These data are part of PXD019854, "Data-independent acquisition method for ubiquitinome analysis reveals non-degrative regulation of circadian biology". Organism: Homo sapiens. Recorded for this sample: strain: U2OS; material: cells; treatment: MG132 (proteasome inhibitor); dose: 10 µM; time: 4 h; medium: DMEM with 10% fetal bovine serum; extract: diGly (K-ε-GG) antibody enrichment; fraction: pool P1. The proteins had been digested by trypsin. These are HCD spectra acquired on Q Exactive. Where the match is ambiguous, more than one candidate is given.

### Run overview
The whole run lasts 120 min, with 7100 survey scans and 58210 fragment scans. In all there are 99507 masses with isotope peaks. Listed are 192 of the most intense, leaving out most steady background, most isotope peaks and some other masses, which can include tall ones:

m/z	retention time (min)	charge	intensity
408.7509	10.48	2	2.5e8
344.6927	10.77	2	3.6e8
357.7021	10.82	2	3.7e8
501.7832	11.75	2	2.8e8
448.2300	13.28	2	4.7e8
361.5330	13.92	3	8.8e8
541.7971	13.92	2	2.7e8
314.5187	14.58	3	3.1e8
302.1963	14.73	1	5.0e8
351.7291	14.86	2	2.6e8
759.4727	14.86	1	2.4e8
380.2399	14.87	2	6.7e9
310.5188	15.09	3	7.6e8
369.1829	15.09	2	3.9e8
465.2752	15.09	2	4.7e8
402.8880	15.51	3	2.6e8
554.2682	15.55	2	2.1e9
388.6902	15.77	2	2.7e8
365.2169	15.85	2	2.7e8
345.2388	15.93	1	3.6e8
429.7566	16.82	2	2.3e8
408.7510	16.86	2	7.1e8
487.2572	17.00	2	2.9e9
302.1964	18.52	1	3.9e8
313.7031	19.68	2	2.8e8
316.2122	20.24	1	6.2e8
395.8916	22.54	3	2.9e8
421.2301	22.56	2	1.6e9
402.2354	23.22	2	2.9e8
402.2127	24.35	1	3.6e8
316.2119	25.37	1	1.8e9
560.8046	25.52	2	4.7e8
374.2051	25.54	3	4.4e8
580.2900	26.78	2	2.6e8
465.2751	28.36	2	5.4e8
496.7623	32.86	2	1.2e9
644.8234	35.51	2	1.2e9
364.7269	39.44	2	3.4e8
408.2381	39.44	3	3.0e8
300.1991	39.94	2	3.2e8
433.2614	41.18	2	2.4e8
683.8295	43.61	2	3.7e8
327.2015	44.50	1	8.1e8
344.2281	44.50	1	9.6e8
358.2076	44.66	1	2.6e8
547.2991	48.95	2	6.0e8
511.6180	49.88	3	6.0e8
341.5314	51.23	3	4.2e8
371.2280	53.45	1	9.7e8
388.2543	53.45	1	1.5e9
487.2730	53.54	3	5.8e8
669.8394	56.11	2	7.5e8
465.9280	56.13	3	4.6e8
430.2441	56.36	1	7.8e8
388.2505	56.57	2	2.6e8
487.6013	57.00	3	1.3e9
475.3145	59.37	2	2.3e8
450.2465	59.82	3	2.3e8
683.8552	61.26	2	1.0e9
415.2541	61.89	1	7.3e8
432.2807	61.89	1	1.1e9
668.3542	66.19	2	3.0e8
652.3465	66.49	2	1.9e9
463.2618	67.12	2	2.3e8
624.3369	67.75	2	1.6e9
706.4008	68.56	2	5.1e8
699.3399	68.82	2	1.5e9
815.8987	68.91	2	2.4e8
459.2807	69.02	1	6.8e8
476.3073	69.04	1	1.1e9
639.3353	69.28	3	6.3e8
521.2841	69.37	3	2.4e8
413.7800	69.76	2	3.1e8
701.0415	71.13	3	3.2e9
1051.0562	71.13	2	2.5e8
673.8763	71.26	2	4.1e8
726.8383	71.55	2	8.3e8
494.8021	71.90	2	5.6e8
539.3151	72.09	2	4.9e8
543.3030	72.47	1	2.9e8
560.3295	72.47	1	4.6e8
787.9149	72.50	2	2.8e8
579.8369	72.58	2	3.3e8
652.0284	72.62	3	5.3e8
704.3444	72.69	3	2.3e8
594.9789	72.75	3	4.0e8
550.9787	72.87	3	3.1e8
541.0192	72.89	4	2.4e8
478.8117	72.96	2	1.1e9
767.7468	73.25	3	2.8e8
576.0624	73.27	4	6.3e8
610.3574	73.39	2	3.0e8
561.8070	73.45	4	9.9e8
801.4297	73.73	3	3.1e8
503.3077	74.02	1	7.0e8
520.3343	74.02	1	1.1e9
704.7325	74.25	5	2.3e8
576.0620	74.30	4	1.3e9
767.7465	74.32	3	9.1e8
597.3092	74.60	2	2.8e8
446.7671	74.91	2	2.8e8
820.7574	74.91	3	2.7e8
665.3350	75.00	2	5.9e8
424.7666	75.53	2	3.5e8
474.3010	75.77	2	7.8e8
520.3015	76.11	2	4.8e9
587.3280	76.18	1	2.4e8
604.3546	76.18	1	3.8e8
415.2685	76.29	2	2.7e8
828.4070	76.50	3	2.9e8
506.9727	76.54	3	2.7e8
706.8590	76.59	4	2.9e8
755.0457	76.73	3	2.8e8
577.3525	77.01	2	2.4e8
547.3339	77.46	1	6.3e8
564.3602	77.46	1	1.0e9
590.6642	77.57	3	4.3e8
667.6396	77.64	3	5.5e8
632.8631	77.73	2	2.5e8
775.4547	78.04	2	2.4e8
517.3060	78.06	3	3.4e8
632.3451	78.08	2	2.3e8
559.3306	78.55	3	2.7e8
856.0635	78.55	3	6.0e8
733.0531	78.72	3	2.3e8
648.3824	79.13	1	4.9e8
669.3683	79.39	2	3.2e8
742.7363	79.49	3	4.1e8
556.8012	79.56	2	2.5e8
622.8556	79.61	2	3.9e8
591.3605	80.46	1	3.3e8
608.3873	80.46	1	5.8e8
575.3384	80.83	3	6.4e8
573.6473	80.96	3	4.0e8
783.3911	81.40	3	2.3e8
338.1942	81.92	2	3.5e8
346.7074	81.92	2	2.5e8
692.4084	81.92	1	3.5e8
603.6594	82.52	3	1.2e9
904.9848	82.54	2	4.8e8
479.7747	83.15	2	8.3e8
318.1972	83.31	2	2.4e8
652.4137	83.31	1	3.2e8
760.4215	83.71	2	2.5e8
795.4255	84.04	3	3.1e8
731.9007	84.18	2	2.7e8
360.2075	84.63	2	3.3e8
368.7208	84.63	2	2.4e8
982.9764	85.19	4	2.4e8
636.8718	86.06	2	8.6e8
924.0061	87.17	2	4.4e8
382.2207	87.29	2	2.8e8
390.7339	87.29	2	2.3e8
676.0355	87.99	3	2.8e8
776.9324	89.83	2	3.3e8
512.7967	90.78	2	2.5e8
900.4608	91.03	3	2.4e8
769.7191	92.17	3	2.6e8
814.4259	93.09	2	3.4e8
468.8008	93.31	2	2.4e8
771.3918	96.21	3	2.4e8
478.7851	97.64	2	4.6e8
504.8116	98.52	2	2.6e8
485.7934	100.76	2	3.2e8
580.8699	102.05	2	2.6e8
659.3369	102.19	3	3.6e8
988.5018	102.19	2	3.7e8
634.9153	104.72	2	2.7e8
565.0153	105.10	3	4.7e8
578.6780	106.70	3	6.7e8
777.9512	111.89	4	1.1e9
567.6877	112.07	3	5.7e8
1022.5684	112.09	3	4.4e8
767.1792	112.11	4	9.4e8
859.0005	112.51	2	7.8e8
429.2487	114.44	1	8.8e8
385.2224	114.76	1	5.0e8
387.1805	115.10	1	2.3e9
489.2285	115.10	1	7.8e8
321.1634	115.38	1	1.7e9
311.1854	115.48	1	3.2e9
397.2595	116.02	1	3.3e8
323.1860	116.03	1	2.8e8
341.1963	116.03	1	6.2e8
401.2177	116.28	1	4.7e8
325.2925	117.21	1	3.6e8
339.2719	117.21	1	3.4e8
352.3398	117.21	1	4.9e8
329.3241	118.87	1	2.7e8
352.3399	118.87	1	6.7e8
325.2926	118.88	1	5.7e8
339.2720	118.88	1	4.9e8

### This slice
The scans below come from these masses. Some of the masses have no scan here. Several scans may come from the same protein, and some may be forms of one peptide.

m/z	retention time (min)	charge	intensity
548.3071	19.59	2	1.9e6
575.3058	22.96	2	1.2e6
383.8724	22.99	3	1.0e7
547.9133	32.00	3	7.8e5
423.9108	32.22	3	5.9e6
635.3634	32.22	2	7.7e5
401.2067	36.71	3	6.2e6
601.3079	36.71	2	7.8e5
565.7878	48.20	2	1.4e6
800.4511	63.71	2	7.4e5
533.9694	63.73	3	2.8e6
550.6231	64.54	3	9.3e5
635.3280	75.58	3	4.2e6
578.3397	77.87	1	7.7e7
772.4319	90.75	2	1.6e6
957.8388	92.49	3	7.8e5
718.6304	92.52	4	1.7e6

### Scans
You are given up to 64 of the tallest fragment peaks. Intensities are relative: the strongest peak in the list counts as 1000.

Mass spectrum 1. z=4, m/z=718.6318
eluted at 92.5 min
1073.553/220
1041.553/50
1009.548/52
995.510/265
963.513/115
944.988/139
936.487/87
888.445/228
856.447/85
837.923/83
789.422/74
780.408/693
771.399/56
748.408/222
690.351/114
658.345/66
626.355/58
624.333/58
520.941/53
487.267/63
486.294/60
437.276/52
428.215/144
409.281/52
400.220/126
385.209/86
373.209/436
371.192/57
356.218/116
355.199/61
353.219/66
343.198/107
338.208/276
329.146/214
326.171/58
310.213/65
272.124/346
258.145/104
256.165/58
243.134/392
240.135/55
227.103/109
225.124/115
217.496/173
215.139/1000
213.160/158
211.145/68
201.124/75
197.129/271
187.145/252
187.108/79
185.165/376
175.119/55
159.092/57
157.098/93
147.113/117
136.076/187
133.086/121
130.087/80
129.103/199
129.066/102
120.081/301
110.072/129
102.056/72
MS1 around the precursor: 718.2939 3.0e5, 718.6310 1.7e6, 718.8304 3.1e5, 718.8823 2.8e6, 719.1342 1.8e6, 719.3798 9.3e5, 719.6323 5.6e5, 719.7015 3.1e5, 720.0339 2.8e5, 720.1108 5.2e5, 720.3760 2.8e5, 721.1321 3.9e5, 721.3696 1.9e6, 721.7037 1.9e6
What it could be:
1. EILVGDVGVTITDPFK(gg)HFVGM(ox)LPEK 99%
Peak labels:
  215.139 a2
  780.408 y12^2+
  373.209 y3
  243.134 b2
  185.165 int LV-CO
  272.124 int VGD
  120.081 Imm-F
  338.208 b3-H2O
  995.510 y16^2+
  888.445 y14^2+
  748.408 y12-CH4SO^2+
  1073.553 y9
  329.146 int GDVG
  129.103 y1-H2O
  213.160 int LV
  944.988 y15^2+
  110.072 Imm-H
  147.113 y1
  356.218 b3
  963.513 y16-CH4SO^2+
  225.124 b2-H2O
  690.351 y6
  227.103 int PE
  258.145 y2-H2O
  157.098 int VG
  936.487 y8
  385.209 int LVGD
  856.447 y14-CH4SO^2+
  837.923 y13^2+
  130.087 y1-NH3
  187.108 y3^2+
  201.124 int VT
  789.422 y7
  102.056 a1
  211.145 int LP
  658.345 y10^2+
  487.267 int PFK(gg)
  355.199 y3-H2O
  486.294 y4
  626.355 y6-CH4SO
  256.165 int VGV
  371.192 int VGDV
  771.399 int PFK(gg)HF
  437.276 b4-H2O
  1009.548 y9-CH4SO

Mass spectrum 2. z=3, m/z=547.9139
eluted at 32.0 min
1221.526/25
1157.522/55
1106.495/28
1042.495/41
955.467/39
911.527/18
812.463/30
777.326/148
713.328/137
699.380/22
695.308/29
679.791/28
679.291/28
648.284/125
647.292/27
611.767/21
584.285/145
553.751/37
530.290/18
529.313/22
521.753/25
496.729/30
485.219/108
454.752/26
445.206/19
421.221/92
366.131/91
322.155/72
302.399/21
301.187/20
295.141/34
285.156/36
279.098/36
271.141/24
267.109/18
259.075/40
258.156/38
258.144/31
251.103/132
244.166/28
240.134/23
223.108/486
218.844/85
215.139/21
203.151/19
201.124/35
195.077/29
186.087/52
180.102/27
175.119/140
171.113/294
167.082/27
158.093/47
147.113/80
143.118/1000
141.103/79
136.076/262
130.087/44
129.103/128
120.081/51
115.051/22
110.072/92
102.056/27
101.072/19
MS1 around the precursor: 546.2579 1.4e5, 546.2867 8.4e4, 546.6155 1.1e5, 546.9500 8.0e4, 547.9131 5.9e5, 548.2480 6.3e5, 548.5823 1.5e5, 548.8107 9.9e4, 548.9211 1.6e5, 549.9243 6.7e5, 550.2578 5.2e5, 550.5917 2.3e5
What it could be:
1. AVSYDSK(gg)EYYM(ox)R 99%
Peak labels:
  143.118 a2
  223.108 int SY-CO
  171.113 b2
  136.076 Imm-Y
  777.326 y5
  584.285 y4-CH4SO
  175.119 y1
  713.328 y5-CH4SO
  251.103 int SY
  648.284 y4
  485.219 y3
  421.221 y3-CH4SO
  366.131 int SYD
  322.155 y2
  1157.522 b9
  158.093 y1-NH3
  1042.495 y7-CH4SO
  955.467 y6-CH4SO
  258.156 y2-CH4SO
  553.751 y7^2+
  279.098 int YD
  258.144 b3
  1106.495 y7
  102.056 Imm-E
  521.753 y7-CH4SO^2+
  1221.526 y8
  240.134 b3-H2O
  445.206 int DSK(gg)

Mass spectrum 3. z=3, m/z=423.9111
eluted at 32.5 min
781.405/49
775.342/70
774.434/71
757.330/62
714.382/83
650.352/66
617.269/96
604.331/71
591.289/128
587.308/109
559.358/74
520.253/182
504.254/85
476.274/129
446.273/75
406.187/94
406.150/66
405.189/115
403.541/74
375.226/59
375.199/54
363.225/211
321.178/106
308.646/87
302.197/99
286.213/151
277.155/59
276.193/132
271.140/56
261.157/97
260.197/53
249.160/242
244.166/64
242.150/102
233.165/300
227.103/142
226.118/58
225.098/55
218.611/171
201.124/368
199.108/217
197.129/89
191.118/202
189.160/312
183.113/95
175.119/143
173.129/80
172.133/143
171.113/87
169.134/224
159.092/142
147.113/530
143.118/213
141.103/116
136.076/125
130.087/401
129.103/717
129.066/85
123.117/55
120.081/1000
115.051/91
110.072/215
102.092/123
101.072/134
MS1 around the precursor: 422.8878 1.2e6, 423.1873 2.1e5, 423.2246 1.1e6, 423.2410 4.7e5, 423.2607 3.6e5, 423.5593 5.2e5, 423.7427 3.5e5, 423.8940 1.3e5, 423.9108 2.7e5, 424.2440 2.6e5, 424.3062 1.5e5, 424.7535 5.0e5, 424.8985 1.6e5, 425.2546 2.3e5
What it could be:
1. ISK(gg)LPEVQNK 90%
Peak labels:
  129.103 y1-H2O
  147.113 y1
  130.087 y1-NH3
  201.124 b2
  101.072 Imm-Q
  261.157 y2
  183.113 b2-H2O
  714.382 y6
  173.129 a2

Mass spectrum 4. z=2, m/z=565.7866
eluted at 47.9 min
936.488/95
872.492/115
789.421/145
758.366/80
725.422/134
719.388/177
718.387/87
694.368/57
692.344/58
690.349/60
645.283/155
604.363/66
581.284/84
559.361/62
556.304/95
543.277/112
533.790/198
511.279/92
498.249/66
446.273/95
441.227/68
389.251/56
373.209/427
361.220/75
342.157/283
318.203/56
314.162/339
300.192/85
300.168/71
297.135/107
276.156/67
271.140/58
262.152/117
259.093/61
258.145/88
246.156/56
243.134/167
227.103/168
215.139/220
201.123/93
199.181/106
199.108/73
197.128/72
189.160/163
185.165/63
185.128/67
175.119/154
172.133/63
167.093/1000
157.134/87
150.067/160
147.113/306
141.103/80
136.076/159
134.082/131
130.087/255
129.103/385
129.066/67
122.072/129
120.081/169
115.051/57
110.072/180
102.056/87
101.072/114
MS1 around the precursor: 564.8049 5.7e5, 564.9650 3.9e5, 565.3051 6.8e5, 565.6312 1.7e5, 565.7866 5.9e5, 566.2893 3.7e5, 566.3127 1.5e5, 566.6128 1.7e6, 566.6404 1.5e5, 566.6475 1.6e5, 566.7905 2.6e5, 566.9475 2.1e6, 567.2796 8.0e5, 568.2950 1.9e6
Against scan 1, this peptide measures about 1740.94 Da lighter. The peaks in common include scan 1's y1, y3, y6, y7 and y8.
What it could be:
1. (cam)-HFVGM(ox)LPEK 70%
2. H(cam)FVGM(ox)LPEK 20%
Peak labels for the leading candidate:
  167.093 a1
  373.209 y3
  129.103 y1-H2O
  314.162 a2
  147.113 y1
  342.157 b2
  130.087 y1-NH3
  533.790 precursor-CH4SO^2+
  110.072 Imm-H
  120.081 Imm-F
  227.103 int PE
  645.283 b5
  789.421 y7
  725.422 y7-CH4SO
  872.492 y8-CH4SO
  936.488 y8
  258.145 y2-H2O
  102.056 Imm-E
  581.284 b5-CH4SO
  758.366 b6
  199.108 int PE-CO
  441.227 b3
  276.156 y2
  498.249 b4
  690.349 y6
  694.368 b6-CH4SO

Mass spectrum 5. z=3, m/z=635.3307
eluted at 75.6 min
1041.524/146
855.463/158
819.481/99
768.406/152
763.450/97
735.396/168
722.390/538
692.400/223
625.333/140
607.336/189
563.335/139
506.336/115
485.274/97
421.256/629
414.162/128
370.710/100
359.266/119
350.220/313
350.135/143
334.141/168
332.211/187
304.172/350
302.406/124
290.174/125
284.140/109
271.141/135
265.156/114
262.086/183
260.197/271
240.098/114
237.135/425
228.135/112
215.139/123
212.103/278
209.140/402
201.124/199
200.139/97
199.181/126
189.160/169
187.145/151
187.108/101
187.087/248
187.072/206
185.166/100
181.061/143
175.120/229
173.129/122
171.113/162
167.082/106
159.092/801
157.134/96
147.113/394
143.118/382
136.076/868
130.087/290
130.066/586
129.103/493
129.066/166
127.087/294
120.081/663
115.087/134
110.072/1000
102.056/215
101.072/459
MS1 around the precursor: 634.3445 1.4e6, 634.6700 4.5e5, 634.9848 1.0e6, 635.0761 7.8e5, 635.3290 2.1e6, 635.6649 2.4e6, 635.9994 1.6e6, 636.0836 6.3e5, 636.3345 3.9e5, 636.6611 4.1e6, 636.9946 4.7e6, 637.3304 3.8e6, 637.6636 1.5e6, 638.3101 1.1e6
What it could be:
1. HVIAWQQGEYGEFVIK 99%
Peak labels:
  110.072 Imm-H
  136.076 Imm-Y
  159.092 Imm-W
  120.081 Imm-F
  421.256 b4
  129.103 y1-H2O
  101.072 Imm-Q
  237.135 b2
  209.140 a2
  147.113 y1
  304.172 b5^2+
  350.220 b3
  130.087 y1-NH3
  260.197 y2
  692.400 y6
  102.056 Imm-E
  187.072 int GE
  607.336 b5
  332.211 b3-H2O
  334.141 int GEF
  735.396 b6
  855.463 y7
  1041.524 y9
  350.135 int GEY
  359.266 y3
  506.336 y4

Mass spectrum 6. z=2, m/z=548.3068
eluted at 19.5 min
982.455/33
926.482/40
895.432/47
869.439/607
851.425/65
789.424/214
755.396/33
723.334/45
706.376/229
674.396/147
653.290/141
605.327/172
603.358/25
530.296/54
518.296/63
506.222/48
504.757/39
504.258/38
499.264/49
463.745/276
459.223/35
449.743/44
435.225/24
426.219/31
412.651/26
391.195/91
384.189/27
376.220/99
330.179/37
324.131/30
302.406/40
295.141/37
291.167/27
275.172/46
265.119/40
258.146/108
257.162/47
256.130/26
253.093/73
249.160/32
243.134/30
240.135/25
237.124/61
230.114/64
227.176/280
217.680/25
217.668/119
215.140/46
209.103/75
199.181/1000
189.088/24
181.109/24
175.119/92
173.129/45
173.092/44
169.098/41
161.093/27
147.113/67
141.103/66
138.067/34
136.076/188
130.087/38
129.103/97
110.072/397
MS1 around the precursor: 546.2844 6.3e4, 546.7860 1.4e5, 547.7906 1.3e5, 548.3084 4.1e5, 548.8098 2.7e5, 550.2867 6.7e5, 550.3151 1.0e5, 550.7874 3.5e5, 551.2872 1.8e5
What it could be:
1. LIYTSK(gg)EK 75%
2. LLYTSK(gg)EK 25%
Peak labels for the leading candidate:
  199.181 a2
  869.439 y6
  227.176 b2
  706.376 y5
  136.076 Imm-Y
  605.327 y4
  258.146 y2-H2O
  129.103 y1-H2O
  147.113 y1
  851.425 y6-H2O
  518.296 y3
  237.124 int YT-CO
  265.119 int YT
  130.087 y1-NH3
  330.179 int SK(gg)
  459.223 int SK(gg)E
  426.219 y6-H2O^2+
  161.093 int TS-CO
  189.088 int TS
  435.225 y6^2+

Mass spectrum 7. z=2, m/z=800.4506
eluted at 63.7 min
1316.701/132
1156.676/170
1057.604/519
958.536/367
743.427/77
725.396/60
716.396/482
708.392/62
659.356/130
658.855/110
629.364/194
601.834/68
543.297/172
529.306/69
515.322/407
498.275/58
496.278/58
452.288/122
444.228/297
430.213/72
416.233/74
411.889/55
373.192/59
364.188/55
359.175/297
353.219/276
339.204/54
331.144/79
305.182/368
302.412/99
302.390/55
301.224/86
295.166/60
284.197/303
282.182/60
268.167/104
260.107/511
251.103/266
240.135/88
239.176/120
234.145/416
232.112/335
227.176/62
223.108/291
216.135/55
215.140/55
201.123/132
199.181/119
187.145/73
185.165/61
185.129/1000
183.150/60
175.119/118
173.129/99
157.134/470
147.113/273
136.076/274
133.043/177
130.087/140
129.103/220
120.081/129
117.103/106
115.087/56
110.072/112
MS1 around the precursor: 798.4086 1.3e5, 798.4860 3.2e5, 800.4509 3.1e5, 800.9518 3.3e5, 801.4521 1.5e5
What it could be:
1. ALVC(cam)VVK(gg)SNPLASK 99%
Peak labels:
  185.129 b2
  1057.604 y9
  260.107 int VC(cam)
  716.396 y7
  157.134 a2
  234.145 y2
  515.322 y5
  305.182 y3
  958.536 y8
  232.112 int VC(cam)-CO
  284.197 b3
  359.175 int VC(cam)V
  444.228 b4
  147.113 y1
  129.103 y1-H2O
  629.364 y6
  133.043 Imm-C(cam)
  543.297 b5
  1156.676 y10
  130.087 y1-NH3
  1316.701 y11
  659.356 y11^2+ isotope
  658.855 y11^2+
  416.233 a4
  529.306 y9^2+
  708.392 y12^2+
  282.182 int PLA
  373.192 int LVC(cam)
  216.135 y2-H2O

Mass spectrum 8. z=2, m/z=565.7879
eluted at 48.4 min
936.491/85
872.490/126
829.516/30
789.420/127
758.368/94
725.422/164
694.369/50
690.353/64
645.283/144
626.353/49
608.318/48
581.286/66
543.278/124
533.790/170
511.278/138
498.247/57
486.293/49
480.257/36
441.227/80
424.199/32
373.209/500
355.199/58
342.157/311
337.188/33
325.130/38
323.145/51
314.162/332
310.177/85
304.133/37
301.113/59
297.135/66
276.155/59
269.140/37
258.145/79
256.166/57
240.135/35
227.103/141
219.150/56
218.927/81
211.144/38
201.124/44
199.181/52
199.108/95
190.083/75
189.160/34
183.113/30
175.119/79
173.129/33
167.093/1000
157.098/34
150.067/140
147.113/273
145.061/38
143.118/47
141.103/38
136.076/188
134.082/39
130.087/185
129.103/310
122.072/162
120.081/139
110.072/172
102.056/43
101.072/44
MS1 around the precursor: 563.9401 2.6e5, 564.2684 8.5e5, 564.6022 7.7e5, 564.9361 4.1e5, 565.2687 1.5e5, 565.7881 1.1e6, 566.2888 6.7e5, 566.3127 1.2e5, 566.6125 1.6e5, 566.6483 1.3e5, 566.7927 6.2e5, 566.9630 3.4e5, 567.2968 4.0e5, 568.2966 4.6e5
Relative to scan 1, the neutral mass is about 1740.94 Da lighter. Recurring here: that scan's y1, y3, y4, y6, y7 and y8.
What it could be:
1. (cam)-HFVGM(ox)LPEK 70%
2. H(cam)FVGM(ox)LPEK 20%
Peak labels for the leading candidate:
  167.093 a1
  373.209 y3
  314.162 a2
  342.157 b2
  129.103 y1-H2O
  147.113 y1
  130.087 y1-NH3
  110.072 Imm-H
  533.790 precursor-CH4SO^2+
  725.422 y7-CH4SO
  645.283 b5
  227.103 int PE
  120.081 Imm-F
  789.420 y7
  872.490 y8-CH4SO
  199.108 int PE-CO
  758.368 b6
  936.491 y8
  441.227 b3
  258.145 y2-H2O
  581.286 b5-CH4SO
  690.353 y6
  276.155 y2
  355.199 y3-H2O
  498.247 b4
  323.145 b5^2+
  694.369 b6-CH4SO
  626.353 y6-CH4SO
  486.293 y4
  102.056 Imm-E
  211.144 int LP
  304.133 int VGM(ox)
  157.098 int VG

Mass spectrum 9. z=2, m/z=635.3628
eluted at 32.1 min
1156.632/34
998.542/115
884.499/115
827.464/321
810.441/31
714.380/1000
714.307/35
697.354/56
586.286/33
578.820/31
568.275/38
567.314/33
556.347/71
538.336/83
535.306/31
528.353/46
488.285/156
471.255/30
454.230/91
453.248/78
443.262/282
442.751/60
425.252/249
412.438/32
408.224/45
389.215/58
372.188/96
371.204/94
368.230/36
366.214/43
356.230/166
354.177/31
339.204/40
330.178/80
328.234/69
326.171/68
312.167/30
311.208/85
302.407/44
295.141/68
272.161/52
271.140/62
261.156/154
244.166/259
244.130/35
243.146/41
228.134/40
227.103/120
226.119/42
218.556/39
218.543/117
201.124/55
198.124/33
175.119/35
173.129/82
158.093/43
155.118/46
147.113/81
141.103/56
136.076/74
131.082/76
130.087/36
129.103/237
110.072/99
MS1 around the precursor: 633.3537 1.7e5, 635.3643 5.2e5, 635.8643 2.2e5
The same neutral mass as scan 3, in a different charge state and at about the same time. Recurring here: that scan's b2, y1, y2 and y6.
What it could be:
1. ISK(gg)LPEVQNK 99%
Peak labels:
  714.380 y6
  827.464 y7
  443.262 b3
  425.252 b3-H2O
  129.103 y1-H2O
  356.230 int K(gg)L
  488.285 y4
  261.156 y2
  227.103 int PE
  372.188 y3-NH3
  371.204 y3-H2O
  454.230 int PEVQ
  538.336 b4-H2O
  173.129 a2
  147.113 y1
  330.178 int SK(gg)
  556.347 b4
  328.234 int K(gg)L-CO
  326.171 int PEV
  389.215 y3
  697.354 y6-NH3
  201.124 b2
  528.353 a4
  243.146 y2-H2O
  228.134 int VQ
  568.275 int PEVQN
  130.087 y1-NH3
  244.130 y2-NH3
  1156.632 y9
  535.306 y8^2+
  810.441 y7-NH3
  578.820 y9^2+
  471.255 y4-NH3
  312.167 int SK(gg)-H2O

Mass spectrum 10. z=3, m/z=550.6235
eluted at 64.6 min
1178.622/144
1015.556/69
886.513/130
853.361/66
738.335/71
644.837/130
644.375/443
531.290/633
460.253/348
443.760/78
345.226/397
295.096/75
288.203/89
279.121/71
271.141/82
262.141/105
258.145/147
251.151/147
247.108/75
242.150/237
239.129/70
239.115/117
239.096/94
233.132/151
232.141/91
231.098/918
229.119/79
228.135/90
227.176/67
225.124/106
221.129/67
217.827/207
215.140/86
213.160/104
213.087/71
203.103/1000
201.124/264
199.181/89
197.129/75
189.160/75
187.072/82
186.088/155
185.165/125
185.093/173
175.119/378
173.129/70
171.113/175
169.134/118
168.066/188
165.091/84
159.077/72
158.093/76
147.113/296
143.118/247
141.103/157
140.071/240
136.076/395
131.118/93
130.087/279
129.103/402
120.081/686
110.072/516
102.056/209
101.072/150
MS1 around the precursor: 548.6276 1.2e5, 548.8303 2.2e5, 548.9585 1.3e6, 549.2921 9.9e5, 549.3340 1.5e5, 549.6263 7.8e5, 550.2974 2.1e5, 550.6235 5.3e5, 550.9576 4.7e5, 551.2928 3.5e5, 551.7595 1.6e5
What it could be:
1. TEIQYEK(gg)LADAVR 99%
Peak labels:
  203.103 a2
  231.098 b2
  531.290 y5
  644.375 y6
  345.226 y3
  136.076 Imm-Y
  175.119 y1
  460.253 y4
  143.118 int AV-CO
  242.150 int IQ
  102.056 Imm-E
  171.113 int AV
  101.072 Imm-Q
  1178.622 y9
  644.837 y10-H2O^2+
  886.513 y7
  187.072 int AD
  443.760 y7^2+
  158.093 y1-NH3
  159.077 int AD-CO
  213.087 b2-H2O
  1015.556 y8

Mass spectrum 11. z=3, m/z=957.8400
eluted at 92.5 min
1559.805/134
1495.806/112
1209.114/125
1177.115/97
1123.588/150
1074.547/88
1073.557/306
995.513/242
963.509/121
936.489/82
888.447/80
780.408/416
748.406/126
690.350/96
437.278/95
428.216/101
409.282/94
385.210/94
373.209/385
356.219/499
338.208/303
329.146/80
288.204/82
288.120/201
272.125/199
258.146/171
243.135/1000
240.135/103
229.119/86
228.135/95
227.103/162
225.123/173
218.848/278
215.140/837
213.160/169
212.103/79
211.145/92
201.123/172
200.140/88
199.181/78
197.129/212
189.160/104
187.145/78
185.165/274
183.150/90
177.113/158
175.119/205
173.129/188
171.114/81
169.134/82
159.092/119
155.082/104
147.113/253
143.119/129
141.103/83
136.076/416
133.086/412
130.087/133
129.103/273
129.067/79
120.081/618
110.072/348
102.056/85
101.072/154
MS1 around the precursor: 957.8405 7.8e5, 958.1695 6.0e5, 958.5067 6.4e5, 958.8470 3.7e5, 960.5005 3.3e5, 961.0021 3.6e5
The same neutral mass as scan 1, at another charge and at about the same time. The peaks in common include that scan's y1, y3, y6, y8, y9, y12^2+, y14^2+ and y16^2+.
What it could be:
1. EILVGDVGVTITDPFK(gg)HFVGM(ox)LPEK 90%
Peak labels:
  243.135 b2
  215.140 a2
  120.081 Imm-F
  356.219 b3
  780.408 y12^2+
  373.209 y3
  110.072 Imm-H
  1073.557 y9
  338.208 b3-H2O
  185.165 int LV-CO
  129.103 y1-H2O
  147.113 y1
  995.513 y16^2+
  272.125 int VGD
  173.129 int VT-CO
  225.123 b2-H2O
  201.123 int VT
  258.146 y2-H2O
  213.160 int LV
  227.103 int PE
  1559.805 y12
  130.087 y1-NH3
  748.406 y12-CH4SO^2+
  1209.114 y21^2+
  963.509 y16-CH4SO^2+
  1495.806 y12-CH4SO
  1177.115 y21-CH4SO^2+
  690.350 y6
  437.278 b4-H2O
  385.210 int LVGD
  211.145 int LP
  183.150 int LP-CO
  102.056 a1
  936.489 y8
  888.447 y14^2+
  329.146 int GDVG

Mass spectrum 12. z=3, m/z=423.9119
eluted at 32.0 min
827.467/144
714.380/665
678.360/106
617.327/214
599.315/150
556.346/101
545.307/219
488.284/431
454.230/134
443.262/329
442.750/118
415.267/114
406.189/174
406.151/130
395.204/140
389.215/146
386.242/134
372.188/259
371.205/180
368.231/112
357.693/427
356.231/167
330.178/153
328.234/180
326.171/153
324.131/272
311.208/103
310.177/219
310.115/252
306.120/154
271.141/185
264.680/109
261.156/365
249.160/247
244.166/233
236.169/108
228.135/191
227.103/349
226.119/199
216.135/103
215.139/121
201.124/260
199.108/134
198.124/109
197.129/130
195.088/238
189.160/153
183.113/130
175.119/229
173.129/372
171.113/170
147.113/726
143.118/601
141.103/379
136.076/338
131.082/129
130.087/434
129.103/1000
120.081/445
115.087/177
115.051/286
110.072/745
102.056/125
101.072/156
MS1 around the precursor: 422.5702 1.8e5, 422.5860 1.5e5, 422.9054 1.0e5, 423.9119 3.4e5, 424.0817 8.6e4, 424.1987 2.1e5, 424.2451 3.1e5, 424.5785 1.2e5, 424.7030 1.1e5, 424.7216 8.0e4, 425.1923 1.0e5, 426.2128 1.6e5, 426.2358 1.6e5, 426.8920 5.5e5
The same precursor as scan 3. The peaks in common include scan 3's b2, y1, y2 and y6.
What it could be:
1. ISK(gg)LPEVQNK 99%
Peak labels:
  129.103 y1-H2O
  147.113 y1
  714.380 y6
  130.087 y1-NH3
  488.284 y4
  357.693 y6^2+
  173.129 a2
  261.156 y2
  443.262 b3
  201.124 b2
  372.188 y3-NH3
  617.327 y5
  371.205 y3-H2O
  101.072 Imm-Q
  326.171 int PEV
  599.315 y5-H2O
  389.215 y3
  827.467 y7
  454.230 int PEVQ
  183.113 b2-H2O
  131.082 y2^2+
  102.056 Imm-E
  415.267 a3
  556.346 b4

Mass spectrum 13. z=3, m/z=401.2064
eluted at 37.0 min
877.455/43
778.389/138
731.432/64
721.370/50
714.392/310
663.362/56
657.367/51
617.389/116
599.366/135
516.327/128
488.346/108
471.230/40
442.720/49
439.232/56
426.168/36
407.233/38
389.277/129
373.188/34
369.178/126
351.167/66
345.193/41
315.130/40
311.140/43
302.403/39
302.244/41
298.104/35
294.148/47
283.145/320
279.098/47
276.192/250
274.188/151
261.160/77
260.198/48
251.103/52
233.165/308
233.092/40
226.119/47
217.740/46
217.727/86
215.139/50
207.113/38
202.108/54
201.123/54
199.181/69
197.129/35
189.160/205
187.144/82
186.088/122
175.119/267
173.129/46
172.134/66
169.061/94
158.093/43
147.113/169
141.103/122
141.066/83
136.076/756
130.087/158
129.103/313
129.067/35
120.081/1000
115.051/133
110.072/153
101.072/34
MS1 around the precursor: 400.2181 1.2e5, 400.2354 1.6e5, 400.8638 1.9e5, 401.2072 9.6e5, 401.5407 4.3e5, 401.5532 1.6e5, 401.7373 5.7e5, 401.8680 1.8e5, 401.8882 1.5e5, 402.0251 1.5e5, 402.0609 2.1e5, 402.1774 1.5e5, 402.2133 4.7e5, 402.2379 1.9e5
What it could be:
1. IFYDM(ox)K(gg)VR 99%
Peak labels:
  120.081 Imm-F
  136.076 Imm-Y
  714.392 y5-CH4SO
  233.165 a2
  175.119 y1
  274.188 y2
  778.389 y5
  599.366 y4-CH4SO
  516.327 y3
  261.160 b2
  663.362 y4
  439.232 y6-CH4SO^2+
  158.093 y1-NH3
  877.455 y6-CH4SO
  471.230 y6^2+
  426.168 int FYD

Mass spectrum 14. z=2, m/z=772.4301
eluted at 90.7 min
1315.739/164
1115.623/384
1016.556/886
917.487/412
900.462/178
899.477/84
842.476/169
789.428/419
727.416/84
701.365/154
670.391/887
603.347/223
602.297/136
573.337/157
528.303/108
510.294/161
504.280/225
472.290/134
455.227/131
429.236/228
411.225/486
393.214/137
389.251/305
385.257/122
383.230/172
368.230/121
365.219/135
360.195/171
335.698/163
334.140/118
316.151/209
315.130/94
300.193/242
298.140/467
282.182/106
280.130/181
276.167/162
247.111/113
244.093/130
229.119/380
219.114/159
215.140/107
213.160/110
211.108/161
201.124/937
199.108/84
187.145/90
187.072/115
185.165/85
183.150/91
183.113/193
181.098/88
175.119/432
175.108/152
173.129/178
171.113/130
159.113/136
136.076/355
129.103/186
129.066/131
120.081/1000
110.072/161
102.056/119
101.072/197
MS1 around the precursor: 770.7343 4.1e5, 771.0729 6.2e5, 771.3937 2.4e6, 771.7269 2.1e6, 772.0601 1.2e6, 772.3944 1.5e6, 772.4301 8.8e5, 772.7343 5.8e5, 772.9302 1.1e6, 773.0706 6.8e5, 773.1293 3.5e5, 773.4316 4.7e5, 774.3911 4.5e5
What it could be:
1. EVSLVVQWVDITR 99%
Peak labels:
  201.124 a2
  1016.556 y8
  411.225 b4-H2O
  298.140 b3-H2O
  175.119 y1
  789.428 y6
  917.487 y7
  1115.623 y9
  229.119 b2
  389.251 y3
  300.193 int VSL
  429.236 b4
  504.280 y4
  603.347 y5
  316.151 b3
  101.072 Imm-Q
  900.462 y7-NH3
  1315.739 y11
  276.167 y2
  211.108 b2-H2O
  510.294 b5-H2O
  102.056 a1
  213.160 int LV
  528.303 b5
  215.140 int IT
  282.182 int VSL-H2O
  187.145 int IT-CO
  185.165 int LV-CO
  899.477 y7-H2O
Probable second peptide in the scan: GAGSYTIM(ox)VLFADQATPTSPIR, charge 3, m/z 771.39; its peaks: b2 129.066, y3 385.257, y4 472.290, y5 573.337, y6 670.391, y8 842.476

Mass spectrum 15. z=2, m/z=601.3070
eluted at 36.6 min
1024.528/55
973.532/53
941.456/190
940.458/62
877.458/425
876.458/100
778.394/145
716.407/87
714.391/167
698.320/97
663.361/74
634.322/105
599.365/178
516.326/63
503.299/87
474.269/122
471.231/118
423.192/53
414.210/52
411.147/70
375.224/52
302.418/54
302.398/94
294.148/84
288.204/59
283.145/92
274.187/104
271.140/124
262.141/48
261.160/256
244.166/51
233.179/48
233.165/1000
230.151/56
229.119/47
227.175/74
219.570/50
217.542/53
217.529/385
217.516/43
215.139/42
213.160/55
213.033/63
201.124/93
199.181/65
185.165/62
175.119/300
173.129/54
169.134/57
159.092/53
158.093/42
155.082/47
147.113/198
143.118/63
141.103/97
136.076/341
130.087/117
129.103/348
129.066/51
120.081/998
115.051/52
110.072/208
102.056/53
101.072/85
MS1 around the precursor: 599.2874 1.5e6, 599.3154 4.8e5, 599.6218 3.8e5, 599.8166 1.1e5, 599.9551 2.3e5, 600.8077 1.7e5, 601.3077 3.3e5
The same neutral mass as scan 13, in a different charge state and at about the same time. Recurring here: scan 13's b2, y1, y2, y3, y4, y5 and y6^2+.
What it could be:
1. IFYDM(ox)K(gg)VR 99%
Peak labels:
  233.165 a2
  120.081 Imm-F
  877.458 y6-CH4SO
  136.076 Imm-Y
  175.119 y1
  261.160 b2
  941.456 y6
  599.365 y4-CH4SO
  714.391 y5-CH4SO
  778.394 y5
  471.231 y6^2+
  274.187 y2
  663.361 y4
  516.326 y3
  1024.528 y7-CH4SO
  158.093 y1-NH3

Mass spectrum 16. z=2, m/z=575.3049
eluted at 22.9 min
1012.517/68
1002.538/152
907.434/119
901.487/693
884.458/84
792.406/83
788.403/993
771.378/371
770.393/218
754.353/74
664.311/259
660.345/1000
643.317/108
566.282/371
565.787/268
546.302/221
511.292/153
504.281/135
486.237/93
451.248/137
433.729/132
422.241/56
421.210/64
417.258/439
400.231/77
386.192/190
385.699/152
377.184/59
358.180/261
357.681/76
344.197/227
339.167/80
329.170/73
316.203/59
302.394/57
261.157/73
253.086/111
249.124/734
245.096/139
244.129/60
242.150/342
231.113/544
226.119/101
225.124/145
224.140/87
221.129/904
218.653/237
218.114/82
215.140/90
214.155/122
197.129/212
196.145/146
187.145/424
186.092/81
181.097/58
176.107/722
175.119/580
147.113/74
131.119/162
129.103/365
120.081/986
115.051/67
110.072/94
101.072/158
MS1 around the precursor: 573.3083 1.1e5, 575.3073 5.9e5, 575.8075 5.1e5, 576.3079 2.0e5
What it could be:
1. FTIQNEK(gg)R 99%
Peak labels:
  660.345 y4
  788.403 y5
  120.081 Imm-F
  221.129 a2
  249.124 b2
  901.487 y6
  175.119 y1
  231.113 b2-H2O
  417.258 y2
  187.145 int TI-CO
  771.378 y5-NH3
  242.150 int IQ
  344.197 b3-H2O
  546.302 y3
  770.393 y5-H2O
  197.129 int TI-H2O
  386.192 y5-NH3^2+
  101.072 Imm-Q
  1002.538 y7
  385.699 y5-H2O^2+
  451.248 y6^2+
  214.155 int IQ-CO
  643.317 y4-NH3
  215.140 int TI
  884.458 y6-NH3
  400.231 y2-NH3

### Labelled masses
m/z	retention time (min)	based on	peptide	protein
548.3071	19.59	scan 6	LIYTSK(gg)EK (I or L uncertain)	WDFY3 (or a close relative)
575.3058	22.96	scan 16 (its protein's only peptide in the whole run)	FTIQNEK(gg)R	PLSCR1 (rests on one peptide)
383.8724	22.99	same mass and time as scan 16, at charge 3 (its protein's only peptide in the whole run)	FTIQNEK(gg)R	PLSCR1 (rests on one peptide)
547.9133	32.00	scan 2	AVSYDSK(gg)EYYM(ox)R	WDFY3
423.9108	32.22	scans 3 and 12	ISK(gg)LPEVQNK	WDFY3
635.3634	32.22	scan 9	ISK(gg)LPEVQNK	WDFY3
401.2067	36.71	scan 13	IFYDM(ox)K(gg)VR	DSTN
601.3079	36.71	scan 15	IFYDM(ox)K(gg)VR	DSTN
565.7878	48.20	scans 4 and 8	(cam)-HFVGM(ox)LPEK (site uncertain)	DSTN
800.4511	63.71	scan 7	ALVC(cam)VVK(gg)SNPLASK	WDFY3
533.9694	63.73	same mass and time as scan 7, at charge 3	ALVC(cam)VVK(gg)SNPLASK	WDFY3
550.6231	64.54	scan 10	TEIQYEK(gg)LADAVR	WDFY3
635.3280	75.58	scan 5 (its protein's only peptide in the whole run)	HVIAWQQGEYGEFVIK	ETV3L (or a close relative) (rests on one peptide)
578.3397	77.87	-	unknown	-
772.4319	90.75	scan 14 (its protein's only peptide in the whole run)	EVSLVVQWVDITR	TBC1D9B (rests on one peptide)
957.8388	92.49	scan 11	EILVGDVGVTITDPFK(gg)HFVGM(ox)LPEK	DSTN
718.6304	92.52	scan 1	EILVGDVGVTITDPFK(gg)HFVGM(ox)LPEK	DSTN

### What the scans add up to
- Scans 1, 4, 8, 11, 13 and 15: 3 peptides of Destrin (DSTN, P60981). These scans cover residues 14-21 and 54-78 of its 165 residues.
- Scans 2, 3, 6, 7, 9, 10 and 12: 5 peptides of WD repeat and FYVE domain-containing protein 3 (WDFY3, Q8IZQ1). These scans cover residues 434-443, 708-720, 1433-1446, 1644-1651 and 2432-2443 of its 3526 residues. 1 of the peptides could also come from a close relative.